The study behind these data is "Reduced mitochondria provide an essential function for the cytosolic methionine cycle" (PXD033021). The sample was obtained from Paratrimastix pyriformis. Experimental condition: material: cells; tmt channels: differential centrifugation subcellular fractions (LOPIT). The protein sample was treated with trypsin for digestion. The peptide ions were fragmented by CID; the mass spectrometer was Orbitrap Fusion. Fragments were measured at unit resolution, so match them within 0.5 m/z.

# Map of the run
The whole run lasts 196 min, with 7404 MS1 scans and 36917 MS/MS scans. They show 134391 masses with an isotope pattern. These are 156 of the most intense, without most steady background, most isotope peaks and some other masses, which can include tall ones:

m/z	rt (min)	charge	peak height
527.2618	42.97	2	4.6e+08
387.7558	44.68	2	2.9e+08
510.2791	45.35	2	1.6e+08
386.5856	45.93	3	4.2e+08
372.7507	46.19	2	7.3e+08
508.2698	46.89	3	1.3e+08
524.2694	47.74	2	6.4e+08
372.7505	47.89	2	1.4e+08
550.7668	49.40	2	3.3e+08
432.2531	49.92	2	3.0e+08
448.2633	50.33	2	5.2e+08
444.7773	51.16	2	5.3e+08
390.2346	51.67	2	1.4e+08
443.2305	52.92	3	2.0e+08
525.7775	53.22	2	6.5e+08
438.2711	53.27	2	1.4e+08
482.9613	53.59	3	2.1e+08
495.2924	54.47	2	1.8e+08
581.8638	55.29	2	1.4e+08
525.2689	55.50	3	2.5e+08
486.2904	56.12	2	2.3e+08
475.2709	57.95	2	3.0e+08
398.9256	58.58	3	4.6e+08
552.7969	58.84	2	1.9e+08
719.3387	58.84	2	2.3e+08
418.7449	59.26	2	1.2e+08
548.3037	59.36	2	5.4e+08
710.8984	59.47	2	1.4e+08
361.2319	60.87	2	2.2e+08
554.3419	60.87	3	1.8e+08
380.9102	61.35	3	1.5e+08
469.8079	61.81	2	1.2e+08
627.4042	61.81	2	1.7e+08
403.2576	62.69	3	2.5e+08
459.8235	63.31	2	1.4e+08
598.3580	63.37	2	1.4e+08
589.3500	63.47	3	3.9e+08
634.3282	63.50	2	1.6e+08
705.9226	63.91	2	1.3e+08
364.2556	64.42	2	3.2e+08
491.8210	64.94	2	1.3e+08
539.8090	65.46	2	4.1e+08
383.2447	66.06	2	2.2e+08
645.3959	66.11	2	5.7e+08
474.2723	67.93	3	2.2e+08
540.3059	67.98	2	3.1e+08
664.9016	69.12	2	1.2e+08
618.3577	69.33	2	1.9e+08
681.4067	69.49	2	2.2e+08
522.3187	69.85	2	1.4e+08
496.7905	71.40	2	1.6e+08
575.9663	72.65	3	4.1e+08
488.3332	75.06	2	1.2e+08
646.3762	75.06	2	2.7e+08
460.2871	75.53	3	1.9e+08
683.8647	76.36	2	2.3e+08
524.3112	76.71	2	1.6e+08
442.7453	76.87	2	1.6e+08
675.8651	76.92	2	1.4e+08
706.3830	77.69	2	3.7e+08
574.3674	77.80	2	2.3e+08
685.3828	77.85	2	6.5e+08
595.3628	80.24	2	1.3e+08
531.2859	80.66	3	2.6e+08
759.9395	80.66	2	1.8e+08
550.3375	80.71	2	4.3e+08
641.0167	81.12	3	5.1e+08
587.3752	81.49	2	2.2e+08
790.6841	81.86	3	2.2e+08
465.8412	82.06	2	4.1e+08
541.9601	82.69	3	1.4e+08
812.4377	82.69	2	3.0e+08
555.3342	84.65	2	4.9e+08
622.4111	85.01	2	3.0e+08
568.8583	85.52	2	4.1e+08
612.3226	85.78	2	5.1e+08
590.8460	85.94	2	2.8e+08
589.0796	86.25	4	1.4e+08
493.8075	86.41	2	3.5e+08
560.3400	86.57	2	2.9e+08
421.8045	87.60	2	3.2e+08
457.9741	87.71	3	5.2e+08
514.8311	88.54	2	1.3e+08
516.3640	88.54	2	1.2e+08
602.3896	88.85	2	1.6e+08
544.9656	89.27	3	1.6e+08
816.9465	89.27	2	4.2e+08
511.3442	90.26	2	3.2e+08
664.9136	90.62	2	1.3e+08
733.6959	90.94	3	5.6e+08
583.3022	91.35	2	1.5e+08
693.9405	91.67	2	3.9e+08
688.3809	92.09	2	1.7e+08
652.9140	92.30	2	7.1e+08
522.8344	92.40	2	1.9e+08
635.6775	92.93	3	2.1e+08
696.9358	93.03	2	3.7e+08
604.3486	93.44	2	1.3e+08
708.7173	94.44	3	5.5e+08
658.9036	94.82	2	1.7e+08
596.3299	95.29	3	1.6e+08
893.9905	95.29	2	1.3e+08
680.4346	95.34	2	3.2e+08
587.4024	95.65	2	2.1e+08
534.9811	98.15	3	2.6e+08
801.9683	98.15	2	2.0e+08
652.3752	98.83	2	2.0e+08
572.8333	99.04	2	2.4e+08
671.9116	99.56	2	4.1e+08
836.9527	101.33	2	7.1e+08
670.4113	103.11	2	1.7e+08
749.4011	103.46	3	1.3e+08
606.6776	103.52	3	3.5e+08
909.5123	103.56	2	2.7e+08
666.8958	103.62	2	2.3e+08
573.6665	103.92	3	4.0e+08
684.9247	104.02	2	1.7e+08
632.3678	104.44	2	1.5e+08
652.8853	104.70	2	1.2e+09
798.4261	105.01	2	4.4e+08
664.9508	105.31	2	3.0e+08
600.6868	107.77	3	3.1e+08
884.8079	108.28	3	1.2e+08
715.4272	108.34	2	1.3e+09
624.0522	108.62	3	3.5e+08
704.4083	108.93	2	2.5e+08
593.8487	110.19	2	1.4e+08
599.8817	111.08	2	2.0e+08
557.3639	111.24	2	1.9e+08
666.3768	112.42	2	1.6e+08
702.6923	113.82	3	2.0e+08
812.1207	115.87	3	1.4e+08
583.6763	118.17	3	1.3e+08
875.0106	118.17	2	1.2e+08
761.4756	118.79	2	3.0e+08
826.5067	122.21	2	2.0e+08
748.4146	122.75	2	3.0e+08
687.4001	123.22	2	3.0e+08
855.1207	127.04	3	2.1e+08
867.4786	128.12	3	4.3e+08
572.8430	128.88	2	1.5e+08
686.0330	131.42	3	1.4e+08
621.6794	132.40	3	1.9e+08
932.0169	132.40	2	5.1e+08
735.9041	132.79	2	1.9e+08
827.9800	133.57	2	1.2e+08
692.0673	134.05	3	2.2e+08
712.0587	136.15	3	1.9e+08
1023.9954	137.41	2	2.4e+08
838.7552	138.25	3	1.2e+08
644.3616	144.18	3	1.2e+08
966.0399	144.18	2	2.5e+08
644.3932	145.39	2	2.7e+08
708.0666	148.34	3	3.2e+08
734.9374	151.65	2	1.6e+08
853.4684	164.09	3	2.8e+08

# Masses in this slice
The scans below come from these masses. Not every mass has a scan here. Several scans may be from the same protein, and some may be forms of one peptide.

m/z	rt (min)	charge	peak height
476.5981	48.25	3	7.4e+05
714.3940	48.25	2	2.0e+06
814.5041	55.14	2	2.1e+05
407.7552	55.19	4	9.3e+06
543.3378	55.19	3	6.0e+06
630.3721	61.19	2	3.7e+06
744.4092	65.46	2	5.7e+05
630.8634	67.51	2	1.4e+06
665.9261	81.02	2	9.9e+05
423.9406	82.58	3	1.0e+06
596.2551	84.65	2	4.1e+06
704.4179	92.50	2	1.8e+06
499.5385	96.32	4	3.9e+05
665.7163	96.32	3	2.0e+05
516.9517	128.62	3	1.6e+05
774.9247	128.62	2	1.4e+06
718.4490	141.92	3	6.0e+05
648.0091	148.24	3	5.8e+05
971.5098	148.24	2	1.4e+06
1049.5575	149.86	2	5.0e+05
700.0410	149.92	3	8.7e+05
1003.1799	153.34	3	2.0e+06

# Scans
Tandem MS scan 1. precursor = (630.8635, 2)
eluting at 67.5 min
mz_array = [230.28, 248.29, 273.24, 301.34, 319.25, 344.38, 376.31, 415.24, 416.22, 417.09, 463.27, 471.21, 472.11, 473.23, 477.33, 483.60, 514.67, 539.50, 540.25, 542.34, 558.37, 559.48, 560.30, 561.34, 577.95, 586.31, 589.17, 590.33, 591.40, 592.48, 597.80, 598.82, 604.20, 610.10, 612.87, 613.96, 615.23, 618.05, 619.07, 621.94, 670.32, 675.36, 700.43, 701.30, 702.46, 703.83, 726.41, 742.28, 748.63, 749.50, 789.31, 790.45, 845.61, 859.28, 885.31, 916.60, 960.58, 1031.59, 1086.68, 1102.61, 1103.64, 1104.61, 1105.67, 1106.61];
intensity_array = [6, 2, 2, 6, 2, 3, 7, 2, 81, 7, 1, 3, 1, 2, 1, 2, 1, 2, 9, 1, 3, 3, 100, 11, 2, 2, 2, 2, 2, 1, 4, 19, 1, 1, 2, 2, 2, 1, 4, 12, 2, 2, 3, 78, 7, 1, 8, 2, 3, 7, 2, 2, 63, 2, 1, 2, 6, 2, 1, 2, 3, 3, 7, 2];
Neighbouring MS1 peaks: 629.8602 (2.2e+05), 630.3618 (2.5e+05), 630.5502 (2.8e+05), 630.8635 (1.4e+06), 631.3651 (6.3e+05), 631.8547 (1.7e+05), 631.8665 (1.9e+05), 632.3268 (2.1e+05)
Fragment matches:
376.31	y1 +K(+229.16)
560.30	y3 +PS
675.36	y4 +D
845.61	y6 +GL
960.58	y7 +N(+0.98)
301.34	b1 +(+229.16)-A
416.22	b2 +N(+0.98)
586.31	b4 +GL
701.30	b5 +D
273.24	a1
558.37	a4
621.94	parent-H2O 2+
417.09	b2 M+1
561.34	y3 M+1
702.46	b5 M+1
Rank 1: (+229.16)-AN(+0.98)GLDPSK(+229.16)
Estimated confidence: 99%
From: Glucosamine-6-phosphate deaminase (PAPYR_5649, A0ABQ8UHG3)

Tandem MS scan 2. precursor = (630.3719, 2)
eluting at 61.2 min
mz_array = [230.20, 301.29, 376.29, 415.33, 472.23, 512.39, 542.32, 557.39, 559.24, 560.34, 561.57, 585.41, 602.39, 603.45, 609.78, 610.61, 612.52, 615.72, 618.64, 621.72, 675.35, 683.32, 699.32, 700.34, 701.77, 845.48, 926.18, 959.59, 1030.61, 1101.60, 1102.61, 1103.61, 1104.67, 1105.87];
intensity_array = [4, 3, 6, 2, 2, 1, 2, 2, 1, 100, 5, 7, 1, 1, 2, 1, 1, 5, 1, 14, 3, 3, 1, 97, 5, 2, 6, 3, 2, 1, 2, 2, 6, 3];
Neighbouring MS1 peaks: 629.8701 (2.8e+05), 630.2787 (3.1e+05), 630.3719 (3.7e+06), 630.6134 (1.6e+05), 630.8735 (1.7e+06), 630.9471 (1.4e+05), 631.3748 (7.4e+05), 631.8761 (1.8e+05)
Against scan 1, the neutral mass is about 0.98 Da lighter. Recurring here: scan 1's b1, y1, y3 and y4.
Fragment matches:
376.29	y1 +K(+229.16)
560.34	y3 +PS
675.35	y4 +D
959.59	y7 +NGL
301.29	b1 +(+229.16)-A
415.33	b2 +N
472.23	b3 +G
585.41	b4 +L
700.34	b5 +D
683.32	b5-NH3
621.72	parent-H2O 2+
Rank 1: (+229.16)-ANGLDPSK(+229.16)
Estimated confidence: 99%
From: Glucosamine-6-phosphate deaminase (PAPYR_5649, A0ABQ8UHG3)

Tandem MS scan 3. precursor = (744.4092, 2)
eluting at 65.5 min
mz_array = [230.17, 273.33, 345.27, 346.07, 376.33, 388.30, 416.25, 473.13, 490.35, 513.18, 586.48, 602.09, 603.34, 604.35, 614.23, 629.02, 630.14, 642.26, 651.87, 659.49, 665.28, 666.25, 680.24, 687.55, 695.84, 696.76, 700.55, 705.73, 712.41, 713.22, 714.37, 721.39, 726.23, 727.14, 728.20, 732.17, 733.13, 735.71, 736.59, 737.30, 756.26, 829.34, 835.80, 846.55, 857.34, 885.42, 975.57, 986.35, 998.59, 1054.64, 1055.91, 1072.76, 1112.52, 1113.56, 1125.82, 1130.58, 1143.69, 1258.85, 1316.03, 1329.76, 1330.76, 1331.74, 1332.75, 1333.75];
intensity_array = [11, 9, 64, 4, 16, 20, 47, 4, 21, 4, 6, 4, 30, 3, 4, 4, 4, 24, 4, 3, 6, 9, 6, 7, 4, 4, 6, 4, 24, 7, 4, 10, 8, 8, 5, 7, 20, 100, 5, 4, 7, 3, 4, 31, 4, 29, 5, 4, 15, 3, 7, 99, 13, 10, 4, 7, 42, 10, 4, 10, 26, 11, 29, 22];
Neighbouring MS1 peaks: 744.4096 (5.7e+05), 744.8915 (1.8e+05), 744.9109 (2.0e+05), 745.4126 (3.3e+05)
Fragment matches:
376.33	y1 +K(+229.16)
490.35	y2 +N
603.34	y3 +L
846.55	y5 +NE
975.57	y6 +E
1072.76	y7 +P
1143.69	y8 +A
345.27	b1 +(+229.16)-D
416.25	b2 +A
513.18	b3 +P
642.26	b4 +E
756.26	b5 +N
885.42	b6 +E
998.59	b7 +L
1112.52	b8 +N
586.48	y3-NH3
1054.64	y7-H2O
388.30	a2
735.71	parent-H2O 2+
604.35	y3 M+1
1113.56	b8 M+1
Rank 1: (+229.16)-DAPENELNK(+229.16)
Estimated confidence: 99%
From: Flagellar associated protein (PAPYR_9295, A0ABQ8U8S0)

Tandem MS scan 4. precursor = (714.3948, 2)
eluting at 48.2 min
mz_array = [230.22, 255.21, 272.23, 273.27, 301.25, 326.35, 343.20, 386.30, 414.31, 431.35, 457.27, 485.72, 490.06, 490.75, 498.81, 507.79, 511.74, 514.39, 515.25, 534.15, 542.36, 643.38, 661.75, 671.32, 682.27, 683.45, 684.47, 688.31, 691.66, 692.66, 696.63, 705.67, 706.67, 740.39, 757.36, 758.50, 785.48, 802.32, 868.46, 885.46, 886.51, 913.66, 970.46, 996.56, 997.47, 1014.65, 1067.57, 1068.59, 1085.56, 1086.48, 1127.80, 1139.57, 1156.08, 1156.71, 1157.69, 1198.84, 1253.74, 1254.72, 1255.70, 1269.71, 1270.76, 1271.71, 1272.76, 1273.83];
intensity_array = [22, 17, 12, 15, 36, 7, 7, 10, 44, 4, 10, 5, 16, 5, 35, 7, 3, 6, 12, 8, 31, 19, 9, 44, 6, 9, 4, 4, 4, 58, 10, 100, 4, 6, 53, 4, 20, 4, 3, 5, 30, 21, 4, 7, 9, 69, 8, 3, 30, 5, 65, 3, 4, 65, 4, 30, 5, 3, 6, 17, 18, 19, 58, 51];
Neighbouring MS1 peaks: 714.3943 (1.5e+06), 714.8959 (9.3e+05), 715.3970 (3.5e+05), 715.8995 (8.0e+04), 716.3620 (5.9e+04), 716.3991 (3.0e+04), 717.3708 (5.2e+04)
Fragment matches:
272.23	y2 +PR
343.20	y3 +A
515.25	y5 +TA
643.38	y6 +Q
757.36	y7 +N
886.51	y8 +E
507.79	y9 2+ +Q
1127.80	y10 +L
301.25	b1 +(+229.16)-A
542.36	b3 +LQ
671.32	b4 +E
785.48	b5 +N
913.66	b6 +Q
1085.56	b8 +TA
1156.71	b9 +A
1253.74	b10 +P
255.21	y2-NH3
326.35	y3-NH3
740.39	y7-NH3
868.46	y8-H2O
1067.57	b8-H2O
1139.57	b9-NH3
273.27	a1
386.30	a2
514.39	a3
885.46	a6
414.31	y4 or b2
997.47	y9-NH3 or b7-NH3
1014.65	y9 or b7
705.67	parent-H2O 2+
758.50	y7 M+1
1086.48	b8 M+1
1157.69	b9 M+1
1254.72	b10 M+1
Rank 1: (+229.16)-ALQENQTAAPR
Estimated confidence: 99%
From: Nuclear cap-binding protein subunit 1 (PAPYR_10227, A0ABQ8U6I2)

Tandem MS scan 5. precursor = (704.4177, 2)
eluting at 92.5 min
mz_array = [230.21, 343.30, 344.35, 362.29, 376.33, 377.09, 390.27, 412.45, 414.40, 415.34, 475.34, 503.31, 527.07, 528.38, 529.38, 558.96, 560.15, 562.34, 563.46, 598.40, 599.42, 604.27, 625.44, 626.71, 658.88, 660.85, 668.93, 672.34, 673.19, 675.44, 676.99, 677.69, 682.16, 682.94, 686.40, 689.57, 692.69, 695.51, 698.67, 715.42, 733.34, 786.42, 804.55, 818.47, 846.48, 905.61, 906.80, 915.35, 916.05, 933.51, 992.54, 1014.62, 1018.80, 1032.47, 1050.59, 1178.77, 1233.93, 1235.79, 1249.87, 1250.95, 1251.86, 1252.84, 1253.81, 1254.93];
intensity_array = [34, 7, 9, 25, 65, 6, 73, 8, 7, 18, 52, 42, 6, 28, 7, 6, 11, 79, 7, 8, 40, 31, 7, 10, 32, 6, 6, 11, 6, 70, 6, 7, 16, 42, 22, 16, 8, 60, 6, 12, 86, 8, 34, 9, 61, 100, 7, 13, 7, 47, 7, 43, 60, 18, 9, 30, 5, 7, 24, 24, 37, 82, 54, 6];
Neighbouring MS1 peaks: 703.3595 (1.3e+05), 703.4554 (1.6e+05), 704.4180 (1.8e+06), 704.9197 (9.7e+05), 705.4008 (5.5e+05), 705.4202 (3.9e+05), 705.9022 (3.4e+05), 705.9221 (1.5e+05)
Fragment matches:
376.33	y1 +K(+229.16)
562.34	y3 +SV
675.44	y4 +L
804.55	y5 +E
905.61	y6 +T
1018.80	y7 +I
390.27	b1 +(+229.16)-C(+57.02)
503.31	b2 +I
604.27	b3 +T
733.34	b4 +E
846.48	b5 +L
933.51	b6 +S
1032.47	b7 +V
786.42	y5-H2O
715.42	b4-H2O
362.29	a1
818.47	a5
475.34	y2 or a2
695.51	parent-H2O 2+
563.46	y3 M+1
906.80	y6 M+1
Rank 1: (+229.16)-C(+57.02)ITELSVK(+229.16)
Estimated confidence: 99%
From: Nuclear cap-binding protein subunit 1 (PAPYR_10227, A0ABQ8U6I2)

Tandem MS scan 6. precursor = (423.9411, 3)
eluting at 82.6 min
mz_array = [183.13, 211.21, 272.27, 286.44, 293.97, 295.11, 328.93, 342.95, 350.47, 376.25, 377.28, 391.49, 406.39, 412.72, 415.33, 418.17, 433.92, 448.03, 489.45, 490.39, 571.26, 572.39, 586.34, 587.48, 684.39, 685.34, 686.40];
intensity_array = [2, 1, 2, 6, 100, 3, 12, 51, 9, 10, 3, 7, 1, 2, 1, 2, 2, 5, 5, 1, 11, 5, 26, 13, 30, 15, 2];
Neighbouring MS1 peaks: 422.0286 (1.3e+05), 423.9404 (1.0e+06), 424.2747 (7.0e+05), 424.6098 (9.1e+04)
Fragment matches:
376.25	y1 +K(+229.16)
489.45	y2 +L
586.34	y3 +P
293.97	y3 2+
684.39	b4
391.49	b5 2+ +P
448.03	b6 2+ +L
377.28	y1 M+1
490.39	y2 M+1
587.48	y3 M+1
685.34	b4 M+1
Rank 1: (+229.16)-LPM(+15.99)PPLK(+229.16)
Estimated confidence: 60%
Could also be: something unlisted (40%)
From: Nuclear cap-binding protein subunit 1 (PAPYR_10227, A0ABQ8U6I2), if the peptide is right

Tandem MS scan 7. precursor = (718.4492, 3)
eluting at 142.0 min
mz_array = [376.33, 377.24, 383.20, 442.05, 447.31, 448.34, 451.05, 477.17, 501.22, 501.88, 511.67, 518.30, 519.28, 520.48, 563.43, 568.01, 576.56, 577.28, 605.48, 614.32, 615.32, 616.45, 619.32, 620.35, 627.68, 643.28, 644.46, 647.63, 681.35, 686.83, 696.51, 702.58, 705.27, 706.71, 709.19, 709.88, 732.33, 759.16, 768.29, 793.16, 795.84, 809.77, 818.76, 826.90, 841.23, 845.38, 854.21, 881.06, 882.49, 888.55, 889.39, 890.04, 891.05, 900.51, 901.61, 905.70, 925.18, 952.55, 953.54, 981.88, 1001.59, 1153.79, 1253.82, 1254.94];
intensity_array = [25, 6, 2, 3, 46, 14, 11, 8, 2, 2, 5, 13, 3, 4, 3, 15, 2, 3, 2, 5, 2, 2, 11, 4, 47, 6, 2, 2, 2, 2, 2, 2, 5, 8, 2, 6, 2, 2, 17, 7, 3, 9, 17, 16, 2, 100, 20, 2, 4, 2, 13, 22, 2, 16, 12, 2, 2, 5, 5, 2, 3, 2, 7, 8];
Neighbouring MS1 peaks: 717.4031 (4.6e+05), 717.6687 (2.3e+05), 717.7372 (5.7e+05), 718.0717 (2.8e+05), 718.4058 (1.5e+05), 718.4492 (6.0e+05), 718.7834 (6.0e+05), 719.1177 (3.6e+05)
Fragment matches:
376.33	y1 +K(+229.16)
447.31	y2 +A
518.30	y3 +A
619.32	y4 +T
900.51	y7 +PAL
451.05	y7 2+
1001.59	y8 +T
643.28	b4
952.55	b7 +PLV
520.48	b8 2+ +S
1253.82	b10 +LT
627.68	b10 2+
768.29	b13 2+ +PAL
818.76	b14 2+ +T
854.21	b15 2+ +A
889.39	b16 2+ +A
882.49	y7-H2O
568.01	b9-H2O 2+
809.77	b14-H2O 2+
845.38	b15-H2O 2+
377.24	y1 M+1
448.34	y2 M+1
519.28	y3 M+1
620.35	y4 M+1
644.46	b4 M+1
901.61	y7 M+1
Rank 1: (+229.16)-TVNVPLVSLTPALTAAK(+229.16)
Estimated confidence: 99%
From: Flagellar associated protein (PAPYR_9295, A0ABQ8U8S0)

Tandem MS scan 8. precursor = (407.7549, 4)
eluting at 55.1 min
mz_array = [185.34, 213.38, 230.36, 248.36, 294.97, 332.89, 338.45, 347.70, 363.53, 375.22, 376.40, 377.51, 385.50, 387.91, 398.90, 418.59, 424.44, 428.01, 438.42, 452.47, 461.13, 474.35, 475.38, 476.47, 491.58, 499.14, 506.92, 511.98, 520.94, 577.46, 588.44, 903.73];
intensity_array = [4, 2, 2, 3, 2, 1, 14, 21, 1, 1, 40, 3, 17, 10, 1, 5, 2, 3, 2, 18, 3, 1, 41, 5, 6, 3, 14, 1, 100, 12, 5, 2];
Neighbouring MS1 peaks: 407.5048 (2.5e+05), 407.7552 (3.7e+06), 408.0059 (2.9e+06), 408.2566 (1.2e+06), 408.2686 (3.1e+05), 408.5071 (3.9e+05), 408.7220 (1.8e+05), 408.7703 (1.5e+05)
Fragment matches:
376.40	y1 +K(+229.16)
475.38	y2 +V
588.44	y3 +L
294.97	y3 2+
499.14	y7 2+
452.47	b7 2+
520.94	b8 2+ +H
577.46	b9 2+ +L
377.51	y1 M+1
476.47	y2 M+1
Rank 1: (+229.16)-M(+15.99)AALLSAHLVK(+229.16)
Estimated confidence: 99%
From: Nuclear cap-binding protein subunit 1 (PAPYR_10227, A0ABQ8U6I2)

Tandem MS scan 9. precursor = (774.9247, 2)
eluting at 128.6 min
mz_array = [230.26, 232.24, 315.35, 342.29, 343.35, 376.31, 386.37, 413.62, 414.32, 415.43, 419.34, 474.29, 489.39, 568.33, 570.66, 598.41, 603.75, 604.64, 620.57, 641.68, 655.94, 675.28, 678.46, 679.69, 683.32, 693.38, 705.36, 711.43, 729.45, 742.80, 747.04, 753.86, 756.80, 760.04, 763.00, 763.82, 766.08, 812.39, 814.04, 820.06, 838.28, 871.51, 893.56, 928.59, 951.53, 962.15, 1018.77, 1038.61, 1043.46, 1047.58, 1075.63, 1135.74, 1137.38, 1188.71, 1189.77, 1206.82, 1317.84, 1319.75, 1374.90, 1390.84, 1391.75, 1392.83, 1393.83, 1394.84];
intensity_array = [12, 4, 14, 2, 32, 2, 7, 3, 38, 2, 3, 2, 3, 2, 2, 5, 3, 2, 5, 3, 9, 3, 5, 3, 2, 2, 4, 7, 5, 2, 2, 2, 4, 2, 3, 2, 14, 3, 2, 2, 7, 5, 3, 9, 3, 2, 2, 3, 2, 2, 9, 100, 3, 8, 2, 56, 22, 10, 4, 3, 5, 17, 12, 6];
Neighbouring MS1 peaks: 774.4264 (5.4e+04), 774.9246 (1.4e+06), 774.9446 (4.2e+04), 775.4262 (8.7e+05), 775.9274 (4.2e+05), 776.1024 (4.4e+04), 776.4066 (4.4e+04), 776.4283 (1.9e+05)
Fragment matches:
232.24	y2 +GR
474.29	y4 +LE
678.46	y6 +GF
951.53	y8 +LC(+57.02)
1038.61	y9 +S
1135.74	y10 +P
1206.82	y11 +A
603.75	y11 2+
343.35	b1 +(+229.16)-L
414.32	b2 +A
598.41	b4 +PS
711.43	b5 +L
871.51	b6 +C(+57.02)
928.59	b7 +G
1075.63	b8 +F
1317.84	b10 +LE
1374.90	b11 +G
315.35	a1
386.37	a2
766.08	parent-H2O 2+
415.43	b2 M+1
Rank 1: (+229.16)-LAPSLC(+57.02)GFLEGR
Estimated confidence: 99%
From: dCTP deaminase (PAPYR_8186, A0ABQ8UFS3)

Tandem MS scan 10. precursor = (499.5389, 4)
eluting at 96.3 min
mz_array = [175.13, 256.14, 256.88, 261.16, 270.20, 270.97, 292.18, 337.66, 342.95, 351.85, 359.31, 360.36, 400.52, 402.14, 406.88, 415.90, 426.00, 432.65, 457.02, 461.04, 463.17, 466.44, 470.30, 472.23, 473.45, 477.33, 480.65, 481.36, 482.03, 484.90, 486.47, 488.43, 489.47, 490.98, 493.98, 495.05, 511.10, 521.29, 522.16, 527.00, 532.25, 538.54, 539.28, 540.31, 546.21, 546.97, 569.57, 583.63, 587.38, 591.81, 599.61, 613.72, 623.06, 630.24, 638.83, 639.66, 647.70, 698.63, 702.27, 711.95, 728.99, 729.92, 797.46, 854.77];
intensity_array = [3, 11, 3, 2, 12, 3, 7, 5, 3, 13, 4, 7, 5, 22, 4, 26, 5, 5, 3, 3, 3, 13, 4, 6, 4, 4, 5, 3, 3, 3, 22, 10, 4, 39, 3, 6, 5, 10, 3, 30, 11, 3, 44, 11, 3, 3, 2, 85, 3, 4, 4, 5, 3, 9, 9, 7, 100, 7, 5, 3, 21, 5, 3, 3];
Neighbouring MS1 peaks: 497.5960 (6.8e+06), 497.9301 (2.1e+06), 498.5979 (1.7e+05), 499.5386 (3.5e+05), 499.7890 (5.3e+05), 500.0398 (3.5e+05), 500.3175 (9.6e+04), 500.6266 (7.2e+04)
Fragment matches:
175.13	y1 +R
359.31	y3 +AL
488.43	y4 +E
587.38	y5 +V
477.33	y8 2+ +RPL
527.00	y9 2+ +V
583.63	y10 2+ +L
647.70	y11 2+ +Q
728.99	y12 2+ +Y
486.47	y12 3+
532.25	y13 3+ +H
402.14	b2 +(+229.16)-GD
539.28	b3 +H
702.27	b4 +Y
415.90	b5 2+ +Q
521.29	b3-H2O
270.20	b3 2+ or y2-H2O
351.85	b4 2+ or y9 3+
489.47	y4 M+1
522.16	b3-H2O M+1
540.31	b3 M+1
Rank 1: (+229.16)-GDHYQLVRPLVEALR
Estimated confidence: 99%
From: Nuclear cap-binding protein subunit 1 (PAPYR_10227, A0ABQ8U6I2)

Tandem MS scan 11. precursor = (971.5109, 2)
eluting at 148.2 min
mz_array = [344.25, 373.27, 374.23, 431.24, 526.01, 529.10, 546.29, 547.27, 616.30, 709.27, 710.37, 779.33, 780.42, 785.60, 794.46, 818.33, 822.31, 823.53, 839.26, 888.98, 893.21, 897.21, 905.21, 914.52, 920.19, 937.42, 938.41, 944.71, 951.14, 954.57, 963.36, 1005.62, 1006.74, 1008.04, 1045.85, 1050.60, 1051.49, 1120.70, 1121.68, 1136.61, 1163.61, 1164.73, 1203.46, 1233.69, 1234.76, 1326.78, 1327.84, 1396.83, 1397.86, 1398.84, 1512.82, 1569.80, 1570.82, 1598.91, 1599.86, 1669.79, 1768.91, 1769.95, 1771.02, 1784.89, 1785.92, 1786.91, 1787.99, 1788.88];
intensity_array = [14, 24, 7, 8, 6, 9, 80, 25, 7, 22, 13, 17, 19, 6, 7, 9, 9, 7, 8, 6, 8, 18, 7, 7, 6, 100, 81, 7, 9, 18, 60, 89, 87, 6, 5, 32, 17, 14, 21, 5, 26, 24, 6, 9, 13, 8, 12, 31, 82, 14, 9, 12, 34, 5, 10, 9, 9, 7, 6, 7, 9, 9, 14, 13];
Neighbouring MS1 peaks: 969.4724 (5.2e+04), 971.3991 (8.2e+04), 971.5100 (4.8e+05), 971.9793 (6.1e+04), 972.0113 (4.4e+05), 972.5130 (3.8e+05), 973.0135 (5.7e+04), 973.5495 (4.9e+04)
Fragment matches:
373.27	y3 +VVR
616.30	y5 +QD
779.33	y6 +Y
1005.62	y8 +LL
1120.70	y9 +D
1233.69	y10 +L
1396.83	y11 +Y
1598.91	y13 +SD
344.25	b1 +(+229.16)-N
431.24	b2 +S
546.29	b3 +D
709.27	b4 +Y
822.31	b5 +L
937.42	b6 +D
1050.60	b7 +L
1163.61	b8 +L
1326.78	b9 +Y
1569.80	b11 +QD
794.46	a5
963.36	parent-NH3 2+
374.23	y3 M+1
547.27	b3 M+1
710.37	b4 M+1
1051.49	b7 M+1
1164.73	b8 M+1
Rank 1: (+229.16)-NSDYLDLLYQDVVR
Estimated confidence: 99%
From: Nuclear cap-binding protein subunit 1 (PAPYR_10227, A0ABQ8U6I2)

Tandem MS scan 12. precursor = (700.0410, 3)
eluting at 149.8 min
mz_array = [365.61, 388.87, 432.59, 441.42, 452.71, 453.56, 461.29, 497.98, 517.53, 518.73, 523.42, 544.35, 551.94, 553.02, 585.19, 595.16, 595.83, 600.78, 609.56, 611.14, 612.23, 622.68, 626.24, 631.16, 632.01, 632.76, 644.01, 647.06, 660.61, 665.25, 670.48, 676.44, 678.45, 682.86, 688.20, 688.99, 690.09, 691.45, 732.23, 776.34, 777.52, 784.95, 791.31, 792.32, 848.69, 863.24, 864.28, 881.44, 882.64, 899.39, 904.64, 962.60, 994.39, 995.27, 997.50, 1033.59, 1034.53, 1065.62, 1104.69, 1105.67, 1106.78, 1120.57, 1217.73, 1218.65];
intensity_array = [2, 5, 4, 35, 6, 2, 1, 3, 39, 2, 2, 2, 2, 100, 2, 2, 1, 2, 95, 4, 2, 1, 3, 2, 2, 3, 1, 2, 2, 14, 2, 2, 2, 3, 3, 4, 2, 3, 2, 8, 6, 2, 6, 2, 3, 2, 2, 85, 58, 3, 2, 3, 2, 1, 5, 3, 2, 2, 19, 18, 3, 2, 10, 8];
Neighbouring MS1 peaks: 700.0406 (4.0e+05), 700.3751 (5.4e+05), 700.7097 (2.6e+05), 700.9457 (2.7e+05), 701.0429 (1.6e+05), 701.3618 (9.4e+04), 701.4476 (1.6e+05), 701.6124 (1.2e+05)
Fragment matches:
881.44	y8
441.42	y8 2+
497.98	y9 2+ +I
776.34	y14 2+
791.31	b5
1033.59	b7 +IE
517.53	b7 2+
1104.69	b8 +A
553.02	b8 2+
1217.73	b9 +I
609.56	b9 2+
848.69	b13 2+
792.32	b5 M+1
1034.53	b7 M+1
1218.65	b9 M+1
Rank 1: (+229.16)-AVFEDIEAIPPFHTPVS
Estimated confidence: 99%
From: Nuclear cap-binding protein subunit 1 (PAPYR_10227, A0ABQ8U6I2)

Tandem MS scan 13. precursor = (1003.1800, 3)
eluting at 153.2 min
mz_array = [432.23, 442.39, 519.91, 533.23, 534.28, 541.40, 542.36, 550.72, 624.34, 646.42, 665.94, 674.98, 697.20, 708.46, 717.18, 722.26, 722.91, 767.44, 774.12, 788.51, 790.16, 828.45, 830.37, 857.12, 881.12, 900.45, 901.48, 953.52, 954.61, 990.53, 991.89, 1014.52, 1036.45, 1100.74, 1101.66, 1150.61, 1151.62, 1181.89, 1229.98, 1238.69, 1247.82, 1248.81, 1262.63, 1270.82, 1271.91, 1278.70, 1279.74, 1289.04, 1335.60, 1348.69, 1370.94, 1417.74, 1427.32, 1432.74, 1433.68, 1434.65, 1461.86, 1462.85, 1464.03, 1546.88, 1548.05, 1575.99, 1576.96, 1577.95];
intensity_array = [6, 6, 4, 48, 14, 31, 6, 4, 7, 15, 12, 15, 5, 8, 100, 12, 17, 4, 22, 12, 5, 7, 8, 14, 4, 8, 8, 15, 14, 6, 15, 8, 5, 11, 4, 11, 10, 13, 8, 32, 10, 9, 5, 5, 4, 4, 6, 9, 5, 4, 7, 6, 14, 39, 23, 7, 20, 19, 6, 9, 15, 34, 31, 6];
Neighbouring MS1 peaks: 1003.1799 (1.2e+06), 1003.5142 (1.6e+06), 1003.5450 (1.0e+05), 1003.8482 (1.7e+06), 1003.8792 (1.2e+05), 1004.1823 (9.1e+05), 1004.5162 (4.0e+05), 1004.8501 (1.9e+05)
Fragment matches:
432.23	y3 +QER
533.23	y4 +T
646.42	y5 +I
990.53	y8 +C(+57.02)LA
1150.61	y9 +C(+57.02)
1278.70	y10 +Q
1335.60	y11 +G
1432.74	y12 +P
1546.88	y13 +N
774.12	y13 2+
881.12	y15 2+ +TL
442.39	b2 +(+229.16)-VL
541.40	b3 +V
767.44	b5 +PE
953.52	b7 +GE
1100.74	b8 +F
1247.82	b9 +F
1348.69	b10 +T
674.98	b10 2+
1461.86	b11 +L
1575.99	b12 +N
788.51	b12 2+
1181.89	b19 2+
1289.04	b21 2+ +IT
1279.74	b21-H2O 2+
717.18	y12 2+ or y6
830.37	y7 or y14 2+
534.28	y4 M+1
542.36	b3 M+1
1101.66	b8 M+1
1151.62	y9 M+1
1248.81	b9 M+1
1433.68	y12 M+1
1462.85	b11 M+1
1576.96	b12 M+1
Rank 1: (+229.16)-VLVPEGEFFTLNPGQC(+57.02)C(+57.02)LAITQER
Estimated confidence: 99%
From: dCTP deaminase (PAPYR_8186, A0ABQ8UFS3)

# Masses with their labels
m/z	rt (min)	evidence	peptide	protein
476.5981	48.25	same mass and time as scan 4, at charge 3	(+229.16)-ALQENQTAAPR	Nuclear cap-binding protein subunit 1 (A0ABQ8U6I2)
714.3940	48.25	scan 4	(+229.16)-ALQENQTAAPR	Nuclear cap-binding protein subunit 1 (A0ABQ8U6I2)
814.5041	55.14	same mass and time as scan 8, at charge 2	(+229.16)-M(+15.99)AALLSAHLVK(+229.16)	Nuclear cap-binding protein subunit 1 (A0ABQ8U6I2)
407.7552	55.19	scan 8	(+229.16)-M(+15.99)AALLSAHLVK(+229.16)	Nuclear cap-binding protein subunit 1 (A0ABQ8U6I2)
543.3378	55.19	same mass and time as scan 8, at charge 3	(+229.16)-M(+15.99)AALLSAHLVK(+229.16)	Nuclear cap-binding protein subunit 1 (A0ABQ8U6I2)
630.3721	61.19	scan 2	(+229.16)-ANGLDPSK(+229.16)	Glucosamine-6-phosphate deaminase (A0ABQ8UHG3)
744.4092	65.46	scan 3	(+229.16)-DAPENELNK(+229.16)	Flagellar associated protein (A0ABQ8U8S0)
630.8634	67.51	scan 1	(+229.16)-AN(+0.98)GLDPSK(+229.16)	Glucosamine-6-phosphate deaminase (A0ABQ8UHG3)
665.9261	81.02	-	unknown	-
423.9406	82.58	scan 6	(+229.16)-LPM(+15.99)PPLK(+229.16) (uncertain)	Nuclear cap-binding protein subunit 1 (A0ABQ8U6I2), if the peptide is right
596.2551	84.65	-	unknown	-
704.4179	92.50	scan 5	(+229.16)-C(+57.02)ITELSVK(+229.16)	Nuclear cap-binding protein subunit 1 (A0ABQ8U6I2)
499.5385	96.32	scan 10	(+229.16)-GDHYQLVRPLVEALR	Nuclear cap-binding protein subunit 1 (A0ABQ8U6I2)
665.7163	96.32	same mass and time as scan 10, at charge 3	(+229.16)-GDHYQLVRPLVEALR	Nuclear cap-binding protein subunit 1 (A0ABQ8U6I2)
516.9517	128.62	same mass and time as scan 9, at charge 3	(+229.16)-LAPSLC(+57.02)GFLEGR	dCTP deaminase (A0ABQ8UFS3)
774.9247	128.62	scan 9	(+229.16)-LAPSLC(+57.02)GFLEGR	dCTP deaminase (A0ABQ8UFS3)
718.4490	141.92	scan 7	(+229.16)-TVNVPLVSLTPALTAAK(+229.16)	Flagellar associated protein (A0ABQ8U8S0)
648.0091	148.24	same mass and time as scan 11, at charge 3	(+229.16)-NSDYLDLLYQDVVR	Nuclear cap-binding protein subunit 1 (A0ABQ8U6I2)
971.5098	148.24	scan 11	(+229.16)-NSDYLDLLYQDVVR	Nuclear cap-binding protein subunit 1 (A0ABQ8U6I2)
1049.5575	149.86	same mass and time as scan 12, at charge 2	(+229.16)-AVFEDIEAIPPFHTPVS	Nuclear cap-binding protein subunit 1 (A0ABQ8U6I2)
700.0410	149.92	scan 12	(+229.16)-AVFEDIEAIPPFHTPVS	Nuclear cap-binding protein subunit 1 (A0ABQ8U6I2)
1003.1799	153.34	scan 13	(+229.16)-VLVPEGEFFTLNPGQC(+57.02)C(+57.02)LAITQER	dCTP deaminase (A0ABQ8UFS3)

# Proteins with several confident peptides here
- Scans 3 and 7: 2 peptides of Flagellar associated protein (PAPYR_9295, A0ABQ8U8S0). These scans cover residues 439-447 and 1178-1194 of its 1511 residues.
- Scans 4, 5, 8, 10, 11 and 12: 6 peptides of Nuclear cap-binding protein subunit 1 (PAPYR_10227, A0ABQ8U6I2). These scans cover residues 49-56, 230-243, 491-505, 650-660, 689-699 and 750-766 of its 766 residues. Scan 6 may belong here too.
- Scans 9 and 13: 2 peptides of dCTP deaminase (PAPYR_8186, A0ABQ8UFS3). These scans cover residues 104-127 and 130-141 of its 209 residues.